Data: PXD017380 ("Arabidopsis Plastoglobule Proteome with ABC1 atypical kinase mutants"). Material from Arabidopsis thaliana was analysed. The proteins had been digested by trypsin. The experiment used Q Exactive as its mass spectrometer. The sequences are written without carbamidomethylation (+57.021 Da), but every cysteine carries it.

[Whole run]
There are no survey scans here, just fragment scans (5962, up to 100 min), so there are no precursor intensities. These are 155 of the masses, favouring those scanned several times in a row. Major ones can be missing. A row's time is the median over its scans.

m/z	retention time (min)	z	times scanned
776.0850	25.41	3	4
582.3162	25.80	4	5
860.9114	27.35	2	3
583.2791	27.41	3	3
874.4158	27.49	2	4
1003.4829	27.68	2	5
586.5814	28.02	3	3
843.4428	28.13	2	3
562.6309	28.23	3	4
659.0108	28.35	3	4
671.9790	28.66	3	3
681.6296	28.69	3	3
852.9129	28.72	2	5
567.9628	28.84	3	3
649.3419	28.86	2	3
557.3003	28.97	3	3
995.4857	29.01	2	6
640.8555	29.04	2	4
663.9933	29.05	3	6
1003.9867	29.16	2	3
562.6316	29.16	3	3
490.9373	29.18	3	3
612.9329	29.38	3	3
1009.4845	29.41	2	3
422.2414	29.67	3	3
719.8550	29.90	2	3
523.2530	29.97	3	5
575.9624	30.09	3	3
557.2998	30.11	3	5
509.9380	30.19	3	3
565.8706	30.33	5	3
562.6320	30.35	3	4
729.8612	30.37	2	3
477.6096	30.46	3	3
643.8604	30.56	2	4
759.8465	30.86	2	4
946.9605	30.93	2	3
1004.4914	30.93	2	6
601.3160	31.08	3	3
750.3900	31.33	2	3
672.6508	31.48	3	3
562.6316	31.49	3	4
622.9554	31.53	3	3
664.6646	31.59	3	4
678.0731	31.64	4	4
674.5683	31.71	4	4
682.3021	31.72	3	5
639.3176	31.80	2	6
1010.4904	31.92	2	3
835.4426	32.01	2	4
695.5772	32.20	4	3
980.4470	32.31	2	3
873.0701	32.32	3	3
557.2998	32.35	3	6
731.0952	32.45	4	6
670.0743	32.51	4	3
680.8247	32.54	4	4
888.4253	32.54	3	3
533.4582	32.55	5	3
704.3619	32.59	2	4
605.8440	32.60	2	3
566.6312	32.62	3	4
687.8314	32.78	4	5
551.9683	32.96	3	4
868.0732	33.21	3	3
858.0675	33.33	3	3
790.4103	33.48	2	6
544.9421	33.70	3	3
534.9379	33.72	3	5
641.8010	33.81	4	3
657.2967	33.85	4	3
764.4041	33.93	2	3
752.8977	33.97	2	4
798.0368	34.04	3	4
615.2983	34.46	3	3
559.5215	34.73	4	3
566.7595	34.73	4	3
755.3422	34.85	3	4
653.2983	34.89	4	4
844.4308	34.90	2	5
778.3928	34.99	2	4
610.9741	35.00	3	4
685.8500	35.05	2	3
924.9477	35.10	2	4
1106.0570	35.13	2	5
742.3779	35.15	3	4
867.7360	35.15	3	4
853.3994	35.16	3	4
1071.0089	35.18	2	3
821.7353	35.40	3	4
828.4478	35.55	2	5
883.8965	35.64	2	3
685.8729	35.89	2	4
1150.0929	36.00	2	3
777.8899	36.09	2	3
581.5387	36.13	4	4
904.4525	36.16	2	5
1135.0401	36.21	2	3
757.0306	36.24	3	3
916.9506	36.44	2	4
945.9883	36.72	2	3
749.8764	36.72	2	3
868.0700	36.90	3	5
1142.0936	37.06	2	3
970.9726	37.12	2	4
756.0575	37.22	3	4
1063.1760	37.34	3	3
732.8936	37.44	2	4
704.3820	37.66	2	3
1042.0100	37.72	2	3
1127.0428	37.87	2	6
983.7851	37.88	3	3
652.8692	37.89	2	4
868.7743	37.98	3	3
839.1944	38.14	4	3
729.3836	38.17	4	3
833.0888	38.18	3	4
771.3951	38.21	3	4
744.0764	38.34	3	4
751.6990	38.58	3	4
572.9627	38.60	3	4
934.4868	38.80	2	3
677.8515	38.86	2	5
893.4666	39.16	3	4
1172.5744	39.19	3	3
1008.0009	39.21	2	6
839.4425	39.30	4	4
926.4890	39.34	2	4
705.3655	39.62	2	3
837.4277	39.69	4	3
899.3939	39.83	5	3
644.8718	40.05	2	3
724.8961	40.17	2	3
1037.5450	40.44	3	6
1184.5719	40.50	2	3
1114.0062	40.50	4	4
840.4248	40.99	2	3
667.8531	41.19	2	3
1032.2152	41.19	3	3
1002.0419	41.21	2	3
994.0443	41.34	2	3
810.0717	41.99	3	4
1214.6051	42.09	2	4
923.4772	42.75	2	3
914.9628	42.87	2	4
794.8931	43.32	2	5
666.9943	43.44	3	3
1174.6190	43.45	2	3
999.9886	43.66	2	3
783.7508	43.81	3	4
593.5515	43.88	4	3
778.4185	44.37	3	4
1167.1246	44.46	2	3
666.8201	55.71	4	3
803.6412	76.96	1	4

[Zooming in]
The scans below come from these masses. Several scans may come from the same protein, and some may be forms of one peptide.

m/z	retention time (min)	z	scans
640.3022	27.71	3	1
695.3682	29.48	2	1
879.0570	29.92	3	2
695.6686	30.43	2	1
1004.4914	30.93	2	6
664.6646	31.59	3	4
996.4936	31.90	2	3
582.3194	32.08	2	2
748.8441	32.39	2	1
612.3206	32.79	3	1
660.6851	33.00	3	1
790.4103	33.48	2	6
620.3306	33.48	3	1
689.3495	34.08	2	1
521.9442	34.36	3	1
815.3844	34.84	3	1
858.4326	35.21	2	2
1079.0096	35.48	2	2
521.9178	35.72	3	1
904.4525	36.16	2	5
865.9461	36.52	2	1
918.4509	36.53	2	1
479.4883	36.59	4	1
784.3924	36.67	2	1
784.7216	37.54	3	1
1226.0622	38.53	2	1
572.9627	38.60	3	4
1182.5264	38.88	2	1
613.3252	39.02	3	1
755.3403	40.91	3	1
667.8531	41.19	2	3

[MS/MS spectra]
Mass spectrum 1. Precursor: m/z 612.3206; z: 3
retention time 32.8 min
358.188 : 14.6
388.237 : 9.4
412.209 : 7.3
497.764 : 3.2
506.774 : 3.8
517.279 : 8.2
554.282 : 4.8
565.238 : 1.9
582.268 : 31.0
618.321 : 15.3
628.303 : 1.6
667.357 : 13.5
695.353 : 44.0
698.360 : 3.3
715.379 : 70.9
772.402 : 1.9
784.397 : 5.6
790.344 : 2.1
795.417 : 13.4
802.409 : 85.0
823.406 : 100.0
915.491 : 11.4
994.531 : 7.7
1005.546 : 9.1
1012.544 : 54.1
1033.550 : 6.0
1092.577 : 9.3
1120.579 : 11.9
Ions assigned:
388.237  y4+
517.279  y5+
618.321  y6+
715.379  y7+
358.188  y7++
802.409  y8+
915.491  y9+
1012.544  y10+
506.774  y10++
582.268  b4+
695.353  b5+
823.406  b6+
412.209  b6++
1033.550  b8+
1120.579  b9+
784.397  y8-H2O+
994.531  y10-H2O+
497.764  y10-H2O++
565.238  b4-NH3+
667.357  a5+
795.417  a6+
Leading candidate: DRFYIQPLSPTEAAAR 99%
Protein: Oxygen-evolving enhancer protein 3-2, chloroplastic (PSBQ2, Q41932)

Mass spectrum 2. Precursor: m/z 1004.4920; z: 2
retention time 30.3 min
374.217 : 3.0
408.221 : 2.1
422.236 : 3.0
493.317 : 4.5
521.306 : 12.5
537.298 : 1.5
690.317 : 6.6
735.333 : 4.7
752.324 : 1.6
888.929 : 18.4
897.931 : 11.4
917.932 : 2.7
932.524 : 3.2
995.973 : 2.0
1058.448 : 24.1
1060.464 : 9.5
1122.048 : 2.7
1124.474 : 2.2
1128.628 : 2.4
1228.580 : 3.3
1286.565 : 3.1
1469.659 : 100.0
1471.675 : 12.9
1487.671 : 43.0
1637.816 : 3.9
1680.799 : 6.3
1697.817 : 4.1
Ions assigned:
374.217  y3+
690.317  y6+
1487.671  y15+
1697.817  y17+
897.931  y18++
408.221  b5+
521.306  b6+
932.524  b11+
1058.448  y10-H2O+
1286.565  y13-NH3+
1469.659  y15-H2O+
735.333  y15-H2O++
1680.799  y17-NH3+
888.929  y18-H2O++
917.932  y19-NH3++
493.317  a6+
995.973  p-NH3++
Leading candidate: VGGPPLPSGGLP[Oxidation]GTDNSDQAR 40%
Protein: Oxygen-evolving enhancer protein 3-2, chloroplastic (PSBQ2, Q41932), if the peptide is right

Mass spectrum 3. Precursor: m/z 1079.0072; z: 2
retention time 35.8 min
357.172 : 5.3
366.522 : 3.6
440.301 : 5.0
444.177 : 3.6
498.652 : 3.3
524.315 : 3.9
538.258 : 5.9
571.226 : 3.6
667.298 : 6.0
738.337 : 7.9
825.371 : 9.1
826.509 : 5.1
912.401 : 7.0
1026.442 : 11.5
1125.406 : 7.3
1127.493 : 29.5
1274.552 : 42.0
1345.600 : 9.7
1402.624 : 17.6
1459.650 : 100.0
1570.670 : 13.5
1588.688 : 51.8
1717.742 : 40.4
Ions assigned:
538.258  y4+
667.298  y5+
738.337  y6+
825.371  y7+
912.401  y8+
1026.442  y9+
1127.493  y10+
1274.552  y11+
1345.600  y12+
1402.624  y13+
1459.650  y14+
1588.688  y15+
1717.742  y16+
1570.670  y15-H2O+
Leading candidate: VLNLEEGGAFTNSSAEDM[Dioxidation]LK 85%
Protein: Peroxiredoxin-2E, chloroplastic (PRXIIE, Q949U7)

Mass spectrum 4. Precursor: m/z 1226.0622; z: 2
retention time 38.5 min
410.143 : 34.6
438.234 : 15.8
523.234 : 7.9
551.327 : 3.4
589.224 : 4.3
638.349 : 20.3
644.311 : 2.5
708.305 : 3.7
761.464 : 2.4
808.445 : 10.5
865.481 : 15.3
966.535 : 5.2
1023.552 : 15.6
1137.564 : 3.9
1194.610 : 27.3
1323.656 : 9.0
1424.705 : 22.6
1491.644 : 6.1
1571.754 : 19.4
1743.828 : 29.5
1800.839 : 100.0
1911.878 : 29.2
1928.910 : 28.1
Ions assigned:
438.234  y4+
551.327  y5+
638.349  y6+
808.445  y8+
865.481  y9+
966.535  y10+
1023.552  y11+
1194.610  y13+
1323.656  y14+
1424.705  y15+
1571.754  y16+
1743.828  y18+
1800.839  y19+
1928.910  y20+
410.143  b3+
708.305  b6+
1911.878  y20-NH3+
644.311  b6-CH4SO+
Leading candidate: DFM[Oxidation]IQGGDFTEGNGTGGISIYGAK 99%
Protein: Peptidyl-prolyl cis-trans isomerase CYP20-3, chloroplastic (CYP20-3, P34791)

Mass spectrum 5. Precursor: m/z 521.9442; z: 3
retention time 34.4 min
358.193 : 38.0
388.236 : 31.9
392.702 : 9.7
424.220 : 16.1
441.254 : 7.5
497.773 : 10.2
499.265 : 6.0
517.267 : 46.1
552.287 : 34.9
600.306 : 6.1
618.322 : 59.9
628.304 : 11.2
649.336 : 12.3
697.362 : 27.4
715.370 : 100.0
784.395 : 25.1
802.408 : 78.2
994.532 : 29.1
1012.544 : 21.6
Against scan 1, the neutral mass is about 271.13 Da lighter. Recurring here: that scan's y4+, y5+, y6+, y7+, y7++, y8+ and y10+. Moved by the same mass: scan 1's b5+ to 424.220 (b3+ here), b6+ to 552.287 (b4+ here).
Ions assigned:
388.236  y4+
517.267  y5+
618.322  y6+
715.370  y7+
358.193  y7++
802.408  y8+
1012.544  y10+
424.220  b3+
552.287  b4+
649.336  b5+
499.265  y5-H2O+
600.306  y6-H2O+
697.362  y7-H2O+
784.395  y8-H2O+
392.702  y8-H2O++
994.532  y10-H2O+
497.773  y10-H2O++
Leading candidate: FYIQPLSPTEAAAR 99%
Protein: Oxygen-evolving enhancer protein 3-2, chloroplastic (PSBQ2, Q41932)

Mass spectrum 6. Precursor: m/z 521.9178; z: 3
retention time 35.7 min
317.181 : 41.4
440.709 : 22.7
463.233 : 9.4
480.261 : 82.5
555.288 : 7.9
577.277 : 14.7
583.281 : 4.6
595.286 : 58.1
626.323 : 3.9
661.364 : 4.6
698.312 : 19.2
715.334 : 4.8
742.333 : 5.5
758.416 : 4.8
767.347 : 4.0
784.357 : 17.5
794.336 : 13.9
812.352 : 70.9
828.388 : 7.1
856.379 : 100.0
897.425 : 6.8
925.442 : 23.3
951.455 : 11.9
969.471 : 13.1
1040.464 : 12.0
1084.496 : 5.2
Ions assigned:
480.261  y4+
595.286  y5+
742.333  b6+
856.379  b7+
969.471  b8+
1084.496  b9+
463.233  y4-NH3+
577.277  y5-H2O+
951.455  b8-H2O+
828.388  a7+
Leading candidate: LFQTIDNLDYAAR with an aluminium ion in place of three protons (+23.958 Da) (unlocalised) 40%
Protein: Oxygen-evolving enhancer protein 3-2, chloroplastic (PSBQ2, Q41932), if the peptide is right

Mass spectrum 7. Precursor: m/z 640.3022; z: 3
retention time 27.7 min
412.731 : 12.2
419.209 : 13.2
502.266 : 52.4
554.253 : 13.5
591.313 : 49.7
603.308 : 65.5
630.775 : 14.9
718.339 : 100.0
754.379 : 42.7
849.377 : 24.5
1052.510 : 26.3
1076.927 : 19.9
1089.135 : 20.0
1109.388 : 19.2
Ions assigned:
502.266  y5+
603.308  y6+
718.339  y7+
849.377  y8+
591.313  b5+
754.379  b6+
419.209  b7-H2O++
1052.510  b10-H2O+
Leading candidate: KFESVYTGGTMDTPNSGK 90%
Protein: hypothetical protein (AT9943_LOCUS20710, A0A7G2FIE4)

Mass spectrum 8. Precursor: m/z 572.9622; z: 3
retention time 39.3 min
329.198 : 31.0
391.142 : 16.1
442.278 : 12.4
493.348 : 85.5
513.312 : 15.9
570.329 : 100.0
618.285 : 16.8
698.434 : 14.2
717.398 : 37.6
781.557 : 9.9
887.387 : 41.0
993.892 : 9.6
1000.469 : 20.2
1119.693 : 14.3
Ions assigned:
329.198  y3+
442.278  y4+
513.312  y5+
570.329  y6+
717.398  y7+
618.285  b5+
887.387  b8+
1000.469  b9+
Leading candidate: KDW[Dioxidation]GVPGDLFGALPGR 35%
Protein: Peroxiredoxin Q, chloroplastic (PRXQ, Q9LU86), if the peptide is right

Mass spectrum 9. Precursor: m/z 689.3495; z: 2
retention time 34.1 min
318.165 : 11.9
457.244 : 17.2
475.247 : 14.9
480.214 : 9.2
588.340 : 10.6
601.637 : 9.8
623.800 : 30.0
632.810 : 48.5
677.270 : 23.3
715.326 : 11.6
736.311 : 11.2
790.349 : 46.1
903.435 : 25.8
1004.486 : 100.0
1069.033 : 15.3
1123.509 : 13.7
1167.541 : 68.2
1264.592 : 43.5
Ions assigned:
677.270  y6+
790.349  y7+
903.435  y8+
1004.486  y9+
1167.541  y10+
1264.592  y11+
632.810  y11++
475.247  b4+
588.340  b5+
623.800  y11-H2O++
457.244  b4-H2O+
Leading candidate: LPYTLLS[Formyl]DEGNK 85%
Protein: Peroxiredoxin Q, chloroplastic (PRXQ, Q9LU86)

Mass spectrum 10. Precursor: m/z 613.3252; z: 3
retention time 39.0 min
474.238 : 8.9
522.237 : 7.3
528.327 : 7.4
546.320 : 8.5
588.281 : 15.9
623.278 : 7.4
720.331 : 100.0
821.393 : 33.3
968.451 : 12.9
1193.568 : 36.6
Ions assigned:
522.237  y4+
623.278  y5+
720.331  y6+
821.393  y7+
968.451  y8+
1193.568  y11+
546.320  b5+
588.281  y11-H2O++
528.327  b5-H2O+
474.238  PGAFT internal
Leading candidate: TILFAVPGAFTPTCSQK 90%
Protein: Peroxiredoxin-2E, chloroplastic (PRXIIE, Q949U7)

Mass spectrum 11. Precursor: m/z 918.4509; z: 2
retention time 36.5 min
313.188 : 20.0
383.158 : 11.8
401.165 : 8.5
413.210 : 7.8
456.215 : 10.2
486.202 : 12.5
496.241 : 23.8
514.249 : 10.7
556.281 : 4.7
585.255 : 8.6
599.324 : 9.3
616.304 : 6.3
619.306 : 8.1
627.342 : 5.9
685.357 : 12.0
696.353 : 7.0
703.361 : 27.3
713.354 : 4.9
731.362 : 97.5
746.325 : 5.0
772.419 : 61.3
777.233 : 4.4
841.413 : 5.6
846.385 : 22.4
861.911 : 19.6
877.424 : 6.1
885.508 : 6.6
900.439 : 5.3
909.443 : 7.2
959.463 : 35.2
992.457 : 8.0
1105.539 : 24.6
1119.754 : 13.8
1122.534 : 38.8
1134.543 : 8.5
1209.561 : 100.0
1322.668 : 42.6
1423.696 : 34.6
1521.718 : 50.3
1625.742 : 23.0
Ions assigned:
731.362  y7+
846.385  y8+
959.463  y9+
1122.534  y10+
1209.561  y11+
1322.668  y12+
1423.696  y13+
1625.742  y15+
861.911  y16++
413.210  b4+
514.249  b5+
627.342  b6+
877.424  b8+
1105.539  b10+
616.304  y6-H2O+
713.354  y7-H2O+
496.241  b5-H2O+
696.353  b7-H2O+
909.443  p-H2O++
401.165  PDST internal
585.255  PS[Formyl]TGDV internal
Leading candidate: LPDSTLSYLDPS[Formyl]TGDVK 60% / LPDSTLSYLDPST[Formyl]GDVK 25%
Same sequence; the site is what is uncertain.
Protein: Peroxiredoxin-2E, chloroplastic (PRXIIE, Q949U7)

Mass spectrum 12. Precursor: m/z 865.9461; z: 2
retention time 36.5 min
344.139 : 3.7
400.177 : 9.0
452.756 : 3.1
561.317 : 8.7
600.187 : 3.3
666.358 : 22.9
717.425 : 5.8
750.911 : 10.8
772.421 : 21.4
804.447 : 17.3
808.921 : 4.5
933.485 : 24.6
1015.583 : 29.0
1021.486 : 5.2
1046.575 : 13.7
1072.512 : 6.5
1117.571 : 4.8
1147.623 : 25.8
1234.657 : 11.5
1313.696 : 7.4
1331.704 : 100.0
Ions assigned:
717.425  y6+
804.447  y7+
933.485  y8+
1046.575  y9+
1147.623  y10+
1234.657  y11+
1331.704  y12+
666.358  y12++
1313.696  y12-H2O+
Leading candidate: VDANPSTLESSLQELK 90%
Protein: Thioredoxin-like protein Clot (At5g42850, Q9FMN4)

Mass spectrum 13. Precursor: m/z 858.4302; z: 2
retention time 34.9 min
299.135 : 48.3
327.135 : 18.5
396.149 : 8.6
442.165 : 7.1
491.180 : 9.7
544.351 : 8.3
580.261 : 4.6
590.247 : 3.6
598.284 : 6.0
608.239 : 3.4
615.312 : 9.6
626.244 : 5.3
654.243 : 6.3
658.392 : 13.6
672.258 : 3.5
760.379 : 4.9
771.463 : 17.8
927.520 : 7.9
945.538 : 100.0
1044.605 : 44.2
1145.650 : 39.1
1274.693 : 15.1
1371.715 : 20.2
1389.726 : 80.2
Ions assigned:
544.351  y5+
658.392  y6+
771.463  y7+
945.538  y9+
1044.605  y10+
1145.650  y11+
1274.693  y12+
1389.726  y13+
327.135  b2+
442.165  b3+
672.258  b5+
927.520  y9-H2O+
1371.715  y13-H2O+
654.243  b5-H2O+
299.135  a2+
Leading candidate: YYS[Formyl]ETVSSLNNVLAK 90%
Protein: Oxygen-evolving enhancer protein 3-2, chloroplastic (PSBQ2, Q41932)

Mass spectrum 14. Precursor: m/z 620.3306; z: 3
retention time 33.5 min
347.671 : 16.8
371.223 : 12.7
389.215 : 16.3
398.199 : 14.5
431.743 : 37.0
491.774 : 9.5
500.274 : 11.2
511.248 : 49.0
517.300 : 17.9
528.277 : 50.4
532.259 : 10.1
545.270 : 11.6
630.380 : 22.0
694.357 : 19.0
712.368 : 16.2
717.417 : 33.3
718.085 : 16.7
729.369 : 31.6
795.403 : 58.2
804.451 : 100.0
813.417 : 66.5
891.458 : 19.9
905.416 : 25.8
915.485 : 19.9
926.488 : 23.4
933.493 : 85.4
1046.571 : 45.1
Against scan 12, the neutral mass is about 128.09 Da heavier. The peaks in common include that scan's y6+, y7+, y8+ and y9+.
Ions assigned:
517.300  y4+
630.380  y5+
717.417  y6+
804.451  y7+
933.493  y8+
1046.571  y9+
528.277  b5+
712.368  b7+
813.417  b8+
926.488  b9+
371.223  y3-H2O+
500.274  y4-NH3+
915.485  y8-H2O+
511.248  b5-NH3+
694.357  b7-H2O+
795.403  b8-H2O+
398.199  b8-H2O++
Leading candidate: KVDANPSTLESSLQELK 99%
Protein: Thioredoxin-like protein Clot (At5g42850, Q9FMN4)

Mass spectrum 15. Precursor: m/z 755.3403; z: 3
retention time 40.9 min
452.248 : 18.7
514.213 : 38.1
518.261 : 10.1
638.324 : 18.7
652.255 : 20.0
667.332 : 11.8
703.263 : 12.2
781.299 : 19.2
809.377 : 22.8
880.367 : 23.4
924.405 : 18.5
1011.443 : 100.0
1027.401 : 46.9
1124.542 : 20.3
Ions assigned:
452.248  y4+
638.324  y6+
809.377  y8+
924.405  y9+
1011.443  y10+
1124.542  y11+
652.255  b6+
781.299  b7+
880.367  b8+
1027.401  b9+
Leading candidate: DLGINDEVM[Oxidation]LLSDGNGEFTGK with an aluminium ion in place of three protons (+23.958 Da); the site is not settled 90%
Protein: Peroxiredoxin-2E, chloroplastic (PRXIIE, Q949U7)

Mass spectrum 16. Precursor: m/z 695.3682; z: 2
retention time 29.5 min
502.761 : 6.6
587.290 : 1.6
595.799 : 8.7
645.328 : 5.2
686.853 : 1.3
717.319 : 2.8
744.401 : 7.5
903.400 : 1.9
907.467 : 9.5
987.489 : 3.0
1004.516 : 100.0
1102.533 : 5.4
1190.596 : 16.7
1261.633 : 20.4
Ions assigned:
645.328  y5+
744.401  y6+
907.467  y7+
1004.516  y8+
502.761  y8++
1190.596  y9+
595.799  y9++
1261.633  y10+
1102.533  b9+
587.290  y9-NH3++
686.853  p-NH3++
717.319  PYVQND internal
Leading candidate: KAWPYVQNDLR 99%
Protein: Oxygen-evolving enhancer protein 3-2, chloroplastic (PSBQ2, Q41932) (or a close relative)

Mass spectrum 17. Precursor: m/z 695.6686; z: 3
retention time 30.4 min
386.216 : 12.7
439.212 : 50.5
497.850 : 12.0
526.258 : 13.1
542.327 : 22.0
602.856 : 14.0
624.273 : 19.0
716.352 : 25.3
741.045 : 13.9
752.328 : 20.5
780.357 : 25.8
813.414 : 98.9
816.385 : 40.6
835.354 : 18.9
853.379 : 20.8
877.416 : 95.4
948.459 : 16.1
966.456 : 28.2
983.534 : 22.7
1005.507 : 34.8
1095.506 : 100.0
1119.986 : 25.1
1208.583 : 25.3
Ions assigned:
780.357  y6+
877.416  y7+
439.212  y7++
624.273  b6+
752.328  b8+
853.379  b9+
966.456  b10+
1095.506  b11+
1208.583  b12+
716.352  y6-CH4SO+
813.414  y7-CH4SO+
835.354  b9-H2O+
948.459  b10-H2O+
Leading candidate: ASQEHAGATLELPSEEM[Oxidation]LR 90%
Protein: hypothetical protein (At3g62810, A0A384KE42)

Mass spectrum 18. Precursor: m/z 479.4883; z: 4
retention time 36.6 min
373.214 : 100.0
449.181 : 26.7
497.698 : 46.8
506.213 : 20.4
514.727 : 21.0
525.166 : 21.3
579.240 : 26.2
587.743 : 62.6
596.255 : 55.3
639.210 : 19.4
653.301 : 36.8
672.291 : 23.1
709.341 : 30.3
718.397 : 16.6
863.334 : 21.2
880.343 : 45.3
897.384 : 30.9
Ions assigned:
672.291  y5+
514.727  y8++
596.255  y9++
709.341  y11++
897.384  y7-NH3+
449.181  y7-NH3++
506.213  y8-NH3++
587.743  y9-NH3++
Leading candidate: NGVVQLIYNNQFQPEK and an aluminium ion in place of three protons (+23.958 Da), position not fixed by the fragments 40%
Protein: Peroxiredoxin Q, chloroplastic (PRXQ, Q9LU86), if the peptide is right

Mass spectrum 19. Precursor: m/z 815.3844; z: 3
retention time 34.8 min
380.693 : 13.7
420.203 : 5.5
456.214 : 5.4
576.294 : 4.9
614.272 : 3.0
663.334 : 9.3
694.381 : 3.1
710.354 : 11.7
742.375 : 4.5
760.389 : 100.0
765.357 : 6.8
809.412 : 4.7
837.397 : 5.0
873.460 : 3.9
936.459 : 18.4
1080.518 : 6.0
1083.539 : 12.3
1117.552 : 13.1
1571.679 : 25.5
Ions assigned:
420.203  y4+
576.294  y6+
663.334  y7+
760.389  y8+
380.693  y8++
873.460  y9+
1117.552  y11+
837.397  b8+
936.459  b9+
1083.539  b10+
1571.679  b14+
742.375  y8-H2O+
Leading candidate: NAGFPHNVVFDEDEIPSGVDASK 90%
Protein: Plastocyanin minor isoform, chloroplastic (PETE, P11490)

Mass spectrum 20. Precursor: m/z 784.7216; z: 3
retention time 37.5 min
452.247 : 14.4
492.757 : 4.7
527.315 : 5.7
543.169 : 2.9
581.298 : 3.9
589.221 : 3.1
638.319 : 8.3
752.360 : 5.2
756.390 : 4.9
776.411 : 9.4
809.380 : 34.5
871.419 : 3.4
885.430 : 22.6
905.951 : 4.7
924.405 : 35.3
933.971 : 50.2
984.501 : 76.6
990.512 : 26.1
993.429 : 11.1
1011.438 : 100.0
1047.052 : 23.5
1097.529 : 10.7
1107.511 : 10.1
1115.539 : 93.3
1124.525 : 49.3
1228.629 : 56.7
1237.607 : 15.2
Compared with scan 15, the neutral mass is about 88.14 Da heavier. Recurring here: scan 15's y4+, y6+, y8+, y9+, y10+ and y11+. Shifted by that mass: scan 15's b9+ to 1115.539 (b10+ here).
Ions assigned:
452.247  y4+
581.298  y5+
638.319  y6+
752.360  y7+
809.380  y8+
924.405  y9+
1011.438  y10+
1124.525  y11+
1237.607  y12+
527.315  b5+
756.390  b7+
885.430  b8+
984.501  b9+
492.757  b9++
1115.539  b10+
1228.629  b11+
993.429  y10-H2O+
1107.511  y11-NH3+
1097.529  b10-H2O+
Leading candidate: KDLGINDEVMLLSDGNGEFTGK 99%
Protein: Peroxiredoxin-2E, chloroplastic (PRXIIE, Q949U7)

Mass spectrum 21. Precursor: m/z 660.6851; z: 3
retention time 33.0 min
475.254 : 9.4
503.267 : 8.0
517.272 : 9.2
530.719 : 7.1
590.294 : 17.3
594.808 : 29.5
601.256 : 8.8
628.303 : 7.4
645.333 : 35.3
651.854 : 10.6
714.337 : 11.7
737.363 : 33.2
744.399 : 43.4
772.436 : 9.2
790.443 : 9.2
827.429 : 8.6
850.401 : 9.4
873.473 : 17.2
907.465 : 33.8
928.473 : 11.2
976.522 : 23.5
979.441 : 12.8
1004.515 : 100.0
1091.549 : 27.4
Against scan 16, this peptide measures about 590.31 Da heavier. Shared peaks include scan 16's y5+, y6+, y7+ and y8+.
Ions assigned:
517.272  y4+
645.333  y5+
744.399  y6+
907.465  y7+
1004.515  y8+
873.473  y14++
790.443  b7+
976.522  b8+
628.303  y5-NH3+
772.436  b7-H2O+
Leading candidate: SFIDKKAWPYVQNDLR 90%
Protein: Oxygen-evolving enhancer protein 3-2, chloroplastic (PSBQ2, Q41932)

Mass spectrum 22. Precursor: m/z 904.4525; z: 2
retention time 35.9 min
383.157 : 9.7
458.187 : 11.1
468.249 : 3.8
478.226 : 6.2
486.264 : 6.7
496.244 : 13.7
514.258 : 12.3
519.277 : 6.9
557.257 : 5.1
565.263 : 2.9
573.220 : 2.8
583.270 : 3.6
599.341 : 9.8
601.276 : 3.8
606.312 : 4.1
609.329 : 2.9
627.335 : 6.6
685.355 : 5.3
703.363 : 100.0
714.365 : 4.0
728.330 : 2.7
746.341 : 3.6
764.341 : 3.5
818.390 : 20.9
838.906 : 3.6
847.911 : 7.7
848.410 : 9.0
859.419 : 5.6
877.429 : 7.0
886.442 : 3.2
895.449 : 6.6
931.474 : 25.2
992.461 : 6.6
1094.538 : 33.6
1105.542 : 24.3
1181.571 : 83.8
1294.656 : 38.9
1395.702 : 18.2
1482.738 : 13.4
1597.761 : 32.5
Ions assigned:
519.277  y5+
606.312  y6+
703.363  y7+
818.390  y8+
931.474  y9+
1094.538  y10+
1181.571  y11+
1294.656  y12+
1395.702  y13+
1482.738  y14+
1597.761  y15+
847.911  y16++
627.335  b6+
714.365  b7+
877.429  b8+
1105.542  b10+
685.355  y7-H2O+
838.906  y16-H2O++
496.244  b5-H2O+
609.329  b6-H2O+
859.419  b8-H2O+
599.341  a6+
895.449  p-H2O++
458.187  PSTGD internal
557.257  PSTGDV internal
848.410  y16++ 13C
Leading candidate: LPDSTLSYLDPSTGDVK 99%
Protein: Peroxiredoxin-2E, chloroplastic (PRXIIE, Q949U7)

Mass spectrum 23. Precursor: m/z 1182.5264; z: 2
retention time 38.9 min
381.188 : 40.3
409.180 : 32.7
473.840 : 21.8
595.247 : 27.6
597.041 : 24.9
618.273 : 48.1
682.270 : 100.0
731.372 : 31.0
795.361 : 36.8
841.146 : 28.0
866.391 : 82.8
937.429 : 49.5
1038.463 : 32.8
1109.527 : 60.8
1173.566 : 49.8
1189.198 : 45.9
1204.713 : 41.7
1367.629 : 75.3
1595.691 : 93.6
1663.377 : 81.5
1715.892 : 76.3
Ions assigned:
595.247  y5+
682.270  y6+
795.361  y7+
866.391  y8+
937.429  y9+
1038.463  y10+
1109.527  y11+
1595.691  y16+
409.180  b4+
618.273  y6-CH4SO+
1173.566  y13-CH4SO+
Leading candidate: GFGFVNFNDEGAATAAISEM[Oxidation]DGK 90%
Protein: Glycine-rich RNA-binding protein 2, mitochondrial (RBG2, Q9SVM8)

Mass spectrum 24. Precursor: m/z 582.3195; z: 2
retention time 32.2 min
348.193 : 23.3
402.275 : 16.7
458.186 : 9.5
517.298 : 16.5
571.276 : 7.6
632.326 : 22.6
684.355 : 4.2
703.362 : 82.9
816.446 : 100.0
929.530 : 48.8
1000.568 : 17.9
Ions assigned:
402.275  y4+
517.298  y5+
632.326  y6+
703.362  y7+
816.446  y8+
929.530  y9+
1000.568  y10+
348.193  b3+
Leading candidate: YAILADDGVVK 99%
Protein: Peroxiredoxin-2E, chloroplastic (PRXIIE, Q949U7)

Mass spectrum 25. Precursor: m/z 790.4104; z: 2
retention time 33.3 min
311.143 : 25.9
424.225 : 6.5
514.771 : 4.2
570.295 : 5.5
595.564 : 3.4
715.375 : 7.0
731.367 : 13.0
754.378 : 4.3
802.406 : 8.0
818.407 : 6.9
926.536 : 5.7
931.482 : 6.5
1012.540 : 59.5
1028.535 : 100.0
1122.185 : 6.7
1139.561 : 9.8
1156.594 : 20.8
Ions assigned:
731.367  y7+
818.407  y8+
931.482  y9+
1028.535  y10+
514.771  y10++
1156.594  y11+
424.225  b3+
1139.561  y11-NH3+
Leading candidate: FYIQPLSP[Oxidation]TEAAAR 35%
Protein: Oxygen-evolving enhancer protein 3-2, chloroplastic (PSBQ2, Q41932), if the peptide is right

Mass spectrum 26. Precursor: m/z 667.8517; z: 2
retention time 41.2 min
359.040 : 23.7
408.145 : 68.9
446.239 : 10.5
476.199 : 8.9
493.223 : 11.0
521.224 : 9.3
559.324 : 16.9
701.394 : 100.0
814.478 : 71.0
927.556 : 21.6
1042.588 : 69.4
Ions assigned:
446.239  y4+
559.324  y5+
701.394  y7+
814.478  y8+
927.556  y9+
1042.588  y10+
408.145  b3+
521.224  b4+
Leading candidate: YEDLLAAIEAAR 99%
Protein: a variant or close relative of Thioredoxin F1, chloroplastic (At3g02730, Q9XFH8)

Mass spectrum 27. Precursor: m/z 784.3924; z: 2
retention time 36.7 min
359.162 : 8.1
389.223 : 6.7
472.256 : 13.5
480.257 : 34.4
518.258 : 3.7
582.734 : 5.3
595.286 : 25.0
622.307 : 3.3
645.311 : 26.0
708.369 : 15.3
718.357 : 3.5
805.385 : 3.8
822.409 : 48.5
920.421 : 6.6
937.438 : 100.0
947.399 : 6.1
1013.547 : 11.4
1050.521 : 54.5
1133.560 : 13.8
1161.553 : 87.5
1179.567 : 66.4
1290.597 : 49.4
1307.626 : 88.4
Ions assigned:
480.257  y4+
595.286  y5+
708.369  y6+
822.409  y7+
937.438  y8+
1050.521  y9+
1179.567  y10+
1307.626  y11+
389.223  b3+
518.258  b4+
805.385  y7-NH3+
920.421  y8-NH3+
1161.553  y10-H2O+
1290.597  y11-NH3+
645.311  y11-H2O++
Leading candidate: LFQT[Formyl]IDNLDYAAR 90%
Protein: Oxygen-evolving enhancer protein 3-2, chloroplastic (PSBQ2, Q41932)

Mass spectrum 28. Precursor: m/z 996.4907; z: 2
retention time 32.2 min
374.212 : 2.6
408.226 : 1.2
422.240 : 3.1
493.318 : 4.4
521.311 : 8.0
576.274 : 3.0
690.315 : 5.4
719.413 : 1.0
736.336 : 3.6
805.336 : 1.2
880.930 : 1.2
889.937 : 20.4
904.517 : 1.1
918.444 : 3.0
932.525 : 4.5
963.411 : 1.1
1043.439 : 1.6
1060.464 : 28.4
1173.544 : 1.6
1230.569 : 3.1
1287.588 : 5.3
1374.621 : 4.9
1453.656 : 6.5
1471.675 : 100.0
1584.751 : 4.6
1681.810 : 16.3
Ions assigned:
374.212  y3+
576.274  y5+
690.315  y6+
805.336  y7+
963.411  y9+
1060.464  y10+
1173.544  y11+
1230.569  y12+
1287.588  y13+
1374.621  y14+
1471.675  y15+
736.336  y15++
1584.751  y16+
1681.810  y17+
889.937  y18++
918.444  y19++
408.226  b5+
521.311  b6+
932.525  b11+
1043.439  y10-NH3+
1453.656  y15-H2O+
880.930  y18-H2O++
904.517  a11+
Leading candidate: VGGPPLPSGGLPGTDNSDQAR 99%
Protein: Oxygen-evolving enhancer protein 3-2, chloroplastic (PSBQ2, Q41932)

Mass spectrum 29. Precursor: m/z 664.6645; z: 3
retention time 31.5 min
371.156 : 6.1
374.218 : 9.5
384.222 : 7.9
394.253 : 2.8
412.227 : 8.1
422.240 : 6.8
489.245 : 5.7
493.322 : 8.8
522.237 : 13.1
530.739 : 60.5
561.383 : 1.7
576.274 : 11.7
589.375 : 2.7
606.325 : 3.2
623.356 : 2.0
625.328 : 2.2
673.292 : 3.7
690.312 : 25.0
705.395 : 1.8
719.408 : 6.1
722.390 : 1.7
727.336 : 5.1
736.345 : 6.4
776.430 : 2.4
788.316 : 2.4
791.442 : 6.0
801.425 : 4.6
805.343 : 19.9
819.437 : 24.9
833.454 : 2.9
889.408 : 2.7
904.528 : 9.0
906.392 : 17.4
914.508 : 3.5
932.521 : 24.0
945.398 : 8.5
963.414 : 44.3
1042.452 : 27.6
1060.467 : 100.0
Same neutral mass as scan 28, at another charge. Recurring here: that scan's b11+, y3+, y5+, y6+, y7+, y9+, y10+ and y15++.
Ions assigned:
374.218  y3+
489.245  y4+
576.274  y5+
690.312  y6+
805.343  y7+
906.392  y8+
963.414  y9+
1060.467  y10+
530.739  y10++
736.345  y15++
705.395  b8+
819.437  b10+
932.521  b11+
673.292  y6-NH3+
788.316  y7-NH3+
945.398  y9-H2O+
1042.452  y10-H2O+
727.336  y15-H2O++
801.425  b10-H2O+
914.508  b11-H2O+
791.442  a10+
904.528  a11+
371.156  PGTD internal
Leading candidate: VGGPPLPSGGLPGTDNSDQAR 99%
Protein: Oxygen-evolving enhancer protein 3-2, chloroplastic (PSBQ2, Q41932)

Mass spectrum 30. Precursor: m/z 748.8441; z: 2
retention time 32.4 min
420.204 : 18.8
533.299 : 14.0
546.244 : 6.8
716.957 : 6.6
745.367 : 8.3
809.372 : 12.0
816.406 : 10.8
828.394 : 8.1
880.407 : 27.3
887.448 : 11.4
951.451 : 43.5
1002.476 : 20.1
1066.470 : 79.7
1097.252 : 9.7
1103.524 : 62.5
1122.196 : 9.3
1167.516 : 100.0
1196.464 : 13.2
Ions assigned:
420.204  y4+
533.299  y5+
809.372  y7+
880.407  y8+
951.451  y9+
1066.470  y10+
1167.516  y11+
546.244  b5+
745.367  y7-CH4SO+
816.406  y8-CH4SO+
887.448  y9-CH4SO+
1002.476  y10-CH4SO+
1103.524  y11-CH4SO+
Leading candidate: TDITDAAM[Oxidation]ELGSEK 99%
Protein: Nucleoid-associated protein At4g30620, chloroplastic (At4g30620, Q9M098)

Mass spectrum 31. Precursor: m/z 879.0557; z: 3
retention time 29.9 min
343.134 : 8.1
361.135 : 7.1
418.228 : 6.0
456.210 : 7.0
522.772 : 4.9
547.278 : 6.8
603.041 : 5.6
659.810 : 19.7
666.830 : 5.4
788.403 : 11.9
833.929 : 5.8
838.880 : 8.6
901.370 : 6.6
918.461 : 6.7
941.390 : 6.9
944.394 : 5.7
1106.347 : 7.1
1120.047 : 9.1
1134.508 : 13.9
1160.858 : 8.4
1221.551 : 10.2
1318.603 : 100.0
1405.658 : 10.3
Ions assigned:
418.228  y4+
547.278  y5+
1134.508  y10+
1221.551  y11+
1318.603  y12+
659.810  y12++
1405.658  y13+
838.880  y16++
361.135  b4+
456.210  b5-H2O+
941.390  b10-H2O+
Leading candidate: SADSINADANPSSSPSSEEEIEAEAK 90%
Protein: Ferredoxin-thioredoxin reductase subunit A1, chloroplastic (FTRA1, Q9FHL4)

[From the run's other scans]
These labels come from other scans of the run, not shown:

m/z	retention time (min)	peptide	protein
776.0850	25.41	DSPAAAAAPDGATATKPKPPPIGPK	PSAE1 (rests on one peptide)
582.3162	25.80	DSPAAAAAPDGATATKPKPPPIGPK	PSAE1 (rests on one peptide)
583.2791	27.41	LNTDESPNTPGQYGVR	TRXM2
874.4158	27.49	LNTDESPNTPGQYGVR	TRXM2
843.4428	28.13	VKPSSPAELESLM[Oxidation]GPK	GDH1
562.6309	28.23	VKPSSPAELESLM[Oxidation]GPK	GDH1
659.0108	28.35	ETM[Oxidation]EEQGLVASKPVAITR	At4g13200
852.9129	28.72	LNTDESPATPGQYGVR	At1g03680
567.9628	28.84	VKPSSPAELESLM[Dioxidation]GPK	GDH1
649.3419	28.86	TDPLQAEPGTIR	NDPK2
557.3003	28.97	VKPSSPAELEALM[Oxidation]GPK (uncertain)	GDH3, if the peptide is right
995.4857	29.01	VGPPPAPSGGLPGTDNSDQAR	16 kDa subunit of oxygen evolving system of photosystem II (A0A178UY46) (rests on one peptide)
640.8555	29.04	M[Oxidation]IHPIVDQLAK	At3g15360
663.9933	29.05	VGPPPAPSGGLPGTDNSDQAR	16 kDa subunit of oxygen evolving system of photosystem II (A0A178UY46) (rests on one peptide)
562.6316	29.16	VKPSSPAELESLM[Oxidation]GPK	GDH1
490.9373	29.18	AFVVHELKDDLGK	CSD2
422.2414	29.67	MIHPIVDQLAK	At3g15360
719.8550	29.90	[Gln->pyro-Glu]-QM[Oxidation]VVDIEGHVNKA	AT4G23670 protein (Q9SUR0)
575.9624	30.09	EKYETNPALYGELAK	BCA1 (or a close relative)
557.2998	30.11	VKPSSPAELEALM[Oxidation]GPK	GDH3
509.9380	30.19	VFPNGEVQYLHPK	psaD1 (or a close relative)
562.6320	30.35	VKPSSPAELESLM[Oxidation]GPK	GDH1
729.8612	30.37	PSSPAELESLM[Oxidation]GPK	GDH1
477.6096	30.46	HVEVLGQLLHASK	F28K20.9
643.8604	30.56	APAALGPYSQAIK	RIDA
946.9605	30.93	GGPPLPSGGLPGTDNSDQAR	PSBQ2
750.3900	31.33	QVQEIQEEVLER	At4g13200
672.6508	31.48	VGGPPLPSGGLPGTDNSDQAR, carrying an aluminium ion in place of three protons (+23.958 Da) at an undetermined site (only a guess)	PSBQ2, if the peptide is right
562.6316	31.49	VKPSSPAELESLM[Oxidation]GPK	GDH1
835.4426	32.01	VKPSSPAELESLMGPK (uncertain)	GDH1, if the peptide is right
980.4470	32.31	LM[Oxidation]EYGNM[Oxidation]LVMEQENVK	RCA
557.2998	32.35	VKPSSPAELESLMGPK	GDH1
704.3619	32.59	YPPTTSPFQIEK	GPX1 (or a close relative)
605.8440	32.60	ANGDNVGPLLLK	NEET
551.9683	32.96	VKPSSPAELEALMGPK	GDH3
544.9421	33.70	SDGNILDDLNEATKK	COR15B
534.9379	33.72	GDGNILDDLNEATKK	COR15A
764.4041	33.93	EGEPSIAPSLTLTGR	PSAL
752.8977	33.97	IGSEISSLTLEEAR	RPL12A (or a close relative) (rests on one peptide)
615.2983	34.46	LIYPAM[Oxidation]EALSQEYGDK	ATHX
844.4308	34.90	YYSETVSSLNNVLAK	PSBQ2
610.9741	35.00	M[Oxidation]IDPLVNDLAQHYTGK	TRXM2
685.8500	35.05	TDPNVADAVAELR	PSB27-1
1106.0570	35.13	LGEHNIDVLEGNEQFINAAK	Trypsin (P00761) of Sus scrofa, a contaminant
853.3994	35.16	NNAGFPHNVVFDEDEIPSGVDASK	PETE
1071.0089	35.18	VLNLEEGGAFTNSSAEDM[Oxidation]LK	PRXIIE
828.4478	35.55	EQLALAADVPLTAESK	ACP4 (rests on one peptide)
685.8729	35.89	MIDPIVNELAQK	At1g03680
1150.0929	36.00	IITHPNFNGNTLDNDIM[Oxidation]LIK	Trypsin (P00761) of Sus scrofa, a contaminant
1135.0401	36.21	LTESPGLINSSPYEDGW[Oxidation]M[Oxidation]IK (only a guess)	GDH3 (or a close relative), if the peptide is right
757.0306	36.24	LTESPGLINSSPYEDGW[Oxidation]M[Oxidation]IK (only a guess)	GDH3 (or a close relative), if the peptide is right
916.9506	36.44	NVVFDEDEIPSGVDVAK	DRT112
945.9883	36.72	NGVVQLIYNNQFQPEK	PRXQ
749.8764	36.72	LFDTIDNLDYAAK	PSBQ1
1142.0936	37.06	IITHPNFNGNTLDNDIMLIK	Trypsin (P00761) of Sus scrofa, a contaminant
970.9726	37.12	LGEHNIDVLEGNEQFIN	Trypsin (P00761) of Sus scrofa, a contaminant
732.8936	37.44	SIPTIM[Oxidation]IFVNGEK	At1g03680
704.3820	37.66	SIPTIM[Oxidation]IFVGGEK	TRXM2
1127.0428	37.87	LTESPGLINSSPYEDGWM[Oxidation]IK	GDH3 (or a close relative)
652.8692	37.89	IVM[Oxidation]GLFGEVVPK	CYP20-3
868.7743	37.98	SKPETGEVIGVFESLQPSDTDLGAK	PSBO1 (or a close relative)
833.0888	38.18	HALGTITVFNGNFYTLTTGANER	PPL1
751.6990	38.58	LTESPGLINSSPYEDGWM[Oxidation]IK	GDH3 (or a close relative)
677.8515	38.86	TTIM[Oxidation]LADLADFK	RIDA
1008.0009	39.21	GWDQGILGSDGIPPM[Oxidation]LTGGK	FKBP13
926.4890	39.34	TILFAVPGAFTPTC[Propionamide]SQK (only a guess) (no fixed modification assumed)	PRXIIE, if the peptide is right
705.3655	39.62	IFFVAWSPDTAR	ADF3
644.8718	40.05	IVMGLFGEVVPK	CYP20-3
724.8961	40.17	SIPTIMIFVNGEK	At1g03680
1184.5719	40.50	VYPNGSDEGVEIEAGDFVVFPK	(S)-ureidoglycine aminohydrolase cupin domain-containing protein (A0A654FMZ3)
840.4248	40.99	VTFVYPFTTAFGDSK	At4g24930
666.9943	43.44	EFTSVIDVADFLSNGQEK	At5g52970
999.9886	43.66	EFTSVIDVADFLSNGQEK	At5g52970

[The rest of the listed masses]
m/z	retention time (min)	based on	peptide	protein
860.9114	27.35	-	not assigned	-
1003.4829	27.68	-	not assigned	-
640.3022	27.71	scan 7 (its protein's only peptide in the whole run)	KFESVYTGGTMDTPNSGK	hypothetical protein (A0A7G2FIE4) (rests on one peptide)
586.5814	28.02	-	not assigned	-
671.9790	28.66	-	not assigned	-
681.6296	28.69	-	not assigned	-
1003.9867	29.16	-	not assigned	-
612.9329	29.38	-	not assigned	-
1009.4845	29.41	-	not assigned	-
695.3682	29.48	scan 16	KAWPYVQNDLR	PSBQ2 (or a close relative)
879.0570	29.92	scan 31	SADSINADANPSSSPSSEEEIEAEAK	FTRA1
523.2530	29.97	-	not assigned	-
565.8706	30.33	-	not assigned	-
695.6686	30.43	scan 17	ASQEHAGATLELPSEEM[Oxidation]LR	hypothetical protein (A0A384KE42)
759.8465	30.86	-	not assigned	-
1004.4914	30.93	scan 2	VGGPPLPSGGLP[Oxidation]GTDNSDQAR (only a guess)	PSBQ2, if the peptide is right
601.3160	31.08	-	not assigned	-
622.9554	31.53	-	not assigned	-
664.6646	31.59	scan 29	VGGPPLPSGGLPGTDNSDQAR	PSBQ2
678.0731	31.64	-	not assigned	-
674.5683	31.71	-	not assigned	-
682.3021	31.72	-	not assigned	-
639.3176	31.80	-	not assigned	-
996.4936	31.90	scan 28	VGGPPLPSGGLPGTDNSDQAR	PSBQ2
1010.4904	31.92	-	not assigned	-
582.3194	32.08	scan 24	YAILADDGVVK	PRXIIE
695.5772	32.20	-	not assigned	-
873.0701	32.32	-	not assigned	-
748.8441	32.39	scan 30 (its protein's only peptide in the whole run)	TDITDAAM[Oxidation]ELGSEK	At4g30620 (rests on one peptide)
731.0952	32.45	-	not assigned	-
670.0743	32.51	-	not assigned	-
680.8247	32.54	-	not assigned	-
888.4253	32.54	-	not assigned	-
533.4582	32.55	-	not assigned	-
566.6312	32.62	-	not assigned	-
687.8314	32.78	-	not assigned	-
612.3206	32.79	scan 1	DRFYIQPLSPTEAAAR	PSBQ2
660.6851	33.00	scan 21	SFIDKKAWPYVQNDLR	PSBQ2
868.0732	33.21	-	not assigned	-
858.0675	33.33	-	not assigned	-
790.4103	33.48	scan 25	FYIQPLSP[Oxidation]TEAAAR (only a guess)	PSBQ2, if the peptide is right
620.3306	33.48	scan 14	KVDANPSTLESSLQELK	At5g42850
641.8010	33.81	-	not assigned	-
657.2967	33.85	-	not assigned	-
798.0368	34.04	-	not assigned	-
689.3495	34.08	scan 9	LPYTLLS[Formyl]DEGNK	PRXQ
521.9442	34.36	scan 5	FYIQPLSPTEAAAR	PSBQ2
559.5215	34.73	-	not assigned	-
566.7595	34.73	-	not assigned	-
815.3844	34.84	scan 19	NAGFPHNVVFDEDEIPSGVDASK	PETE
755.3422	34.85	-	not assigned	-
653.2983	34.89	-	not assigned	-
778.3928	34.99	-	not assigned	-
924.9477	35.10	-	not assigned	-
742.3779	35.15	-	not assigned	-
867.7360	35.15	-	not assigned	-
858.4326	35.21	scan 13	YYS[Formyl]ETVSSLNNVLAK	PSBQ2
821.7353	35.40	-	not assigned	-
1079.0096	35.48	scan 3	VLNLEEGGAFTNSSAEDM[Dioxidation]LK	PRXIIE
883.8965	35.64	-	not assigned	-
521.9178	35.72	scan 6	LFQTIDNLDYAAR plus an aluminium ion in place of three protons (+23.958 Da), site not determined (only a guess)	PSBQ2, if the peptide is right
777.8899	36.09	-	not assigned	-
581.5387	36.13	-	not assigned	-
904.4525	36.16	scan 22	LPDSTLSYLDPSTGDVK	PRXIIE
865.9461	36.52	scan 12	VDANPSTLESSLQELK	At5g42850
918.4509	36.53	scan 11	LPDSTLSYLDPS[Formyl]TGDVK (site uncertain)	PRXIIE
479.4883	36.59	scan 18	NGVVQLIYNNQFQPEK with an aluminium ion in place of three protons (+23.958 Da); the site is not settled (only a guess)	PRXQ, if the peptide is right
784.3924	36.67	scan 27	LFQT[Formyl]IDNLDYAAR	PSBQ2
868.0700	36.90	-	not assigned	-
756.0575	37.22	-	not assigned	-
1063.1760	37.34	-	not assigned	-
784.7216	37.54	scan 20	KDLGINDEVMLLSDGNGEFTGK	PRXIIE
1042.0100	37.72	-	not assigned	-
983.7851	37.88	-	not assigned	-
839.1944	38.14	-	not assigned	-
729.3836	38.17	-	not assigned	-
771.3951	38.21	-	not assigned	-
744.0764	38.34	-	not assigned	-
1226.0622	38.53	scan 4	DFM[Oxidation]IQGGDFTEGNGTGGISIYGAK	CYP20-3
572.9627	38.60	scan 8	KDW[Dioxidation]GVPGDLFGALPGR (only a guess)	PRXQ, if the peptide is right
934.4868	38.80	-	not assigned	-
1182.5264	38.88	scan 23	GFGFVNFNDEGAATAAISEM[Oxidation]DGK	RBG2
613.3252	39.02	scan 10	TILFAVPGAFTPTCSQK	PRXIIE
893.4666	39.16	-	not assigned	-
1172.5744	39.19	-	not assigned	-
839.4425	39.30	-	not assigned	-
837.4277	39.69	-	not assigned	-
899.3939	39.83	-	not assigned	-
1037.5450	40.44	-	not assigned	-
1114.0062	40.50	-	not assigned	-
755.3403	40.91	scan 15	DLGINDEVM[Oxidation]LLSDGNGEFTGK with an aluminium ion in place of three protons (+23.958 Da) (unlocalised)	PRXIIE
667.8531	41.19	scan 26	YEDLLAAIEAAR	a variant or close relative of At3g02730
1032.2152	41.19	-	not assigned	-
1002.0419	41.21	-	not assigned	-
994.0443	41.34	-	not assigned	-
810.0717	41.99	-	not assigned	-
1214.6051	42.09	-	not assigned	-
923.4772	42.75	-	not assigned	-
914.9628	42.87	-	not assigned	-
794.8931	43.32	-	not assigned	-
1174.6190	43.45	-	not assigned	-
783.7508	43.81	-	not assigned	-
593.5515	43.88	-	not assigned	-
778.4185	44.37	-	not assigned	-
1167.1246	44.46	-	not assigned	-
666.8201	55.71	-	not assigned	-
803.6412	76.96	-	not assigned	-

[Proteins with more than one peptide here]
- Scans 1, 5, 13, 16, 21, 27, 28 and 29: 7 peptides of Oxygen-evolving enhancer protein 3-2, chloroplastic (PSBQ2, Q41932). These scans cover residues 89-109, 117-132, 145-160, 192-204 and 214-228 of its 230 residues. 1 of the peptides could also come from a close relative. Scans 2, 6 and 25 may belong here too.
- Scans 3, 10, 11, 15, 20, 22 and 24: 6 peptides of Peroxiredoxin-2E, chloroplastic (PRXIIE, Q949U7). These scans cover residues 79-95, 108-124, 160-181 and 202-232 of its 234 residues.
- Scans 12 and 14: 2 peptides of Thioredoxin-like protein Clot (At5g42850, Q9FMN4). These scans cover residues 5-21 of its 134 residues.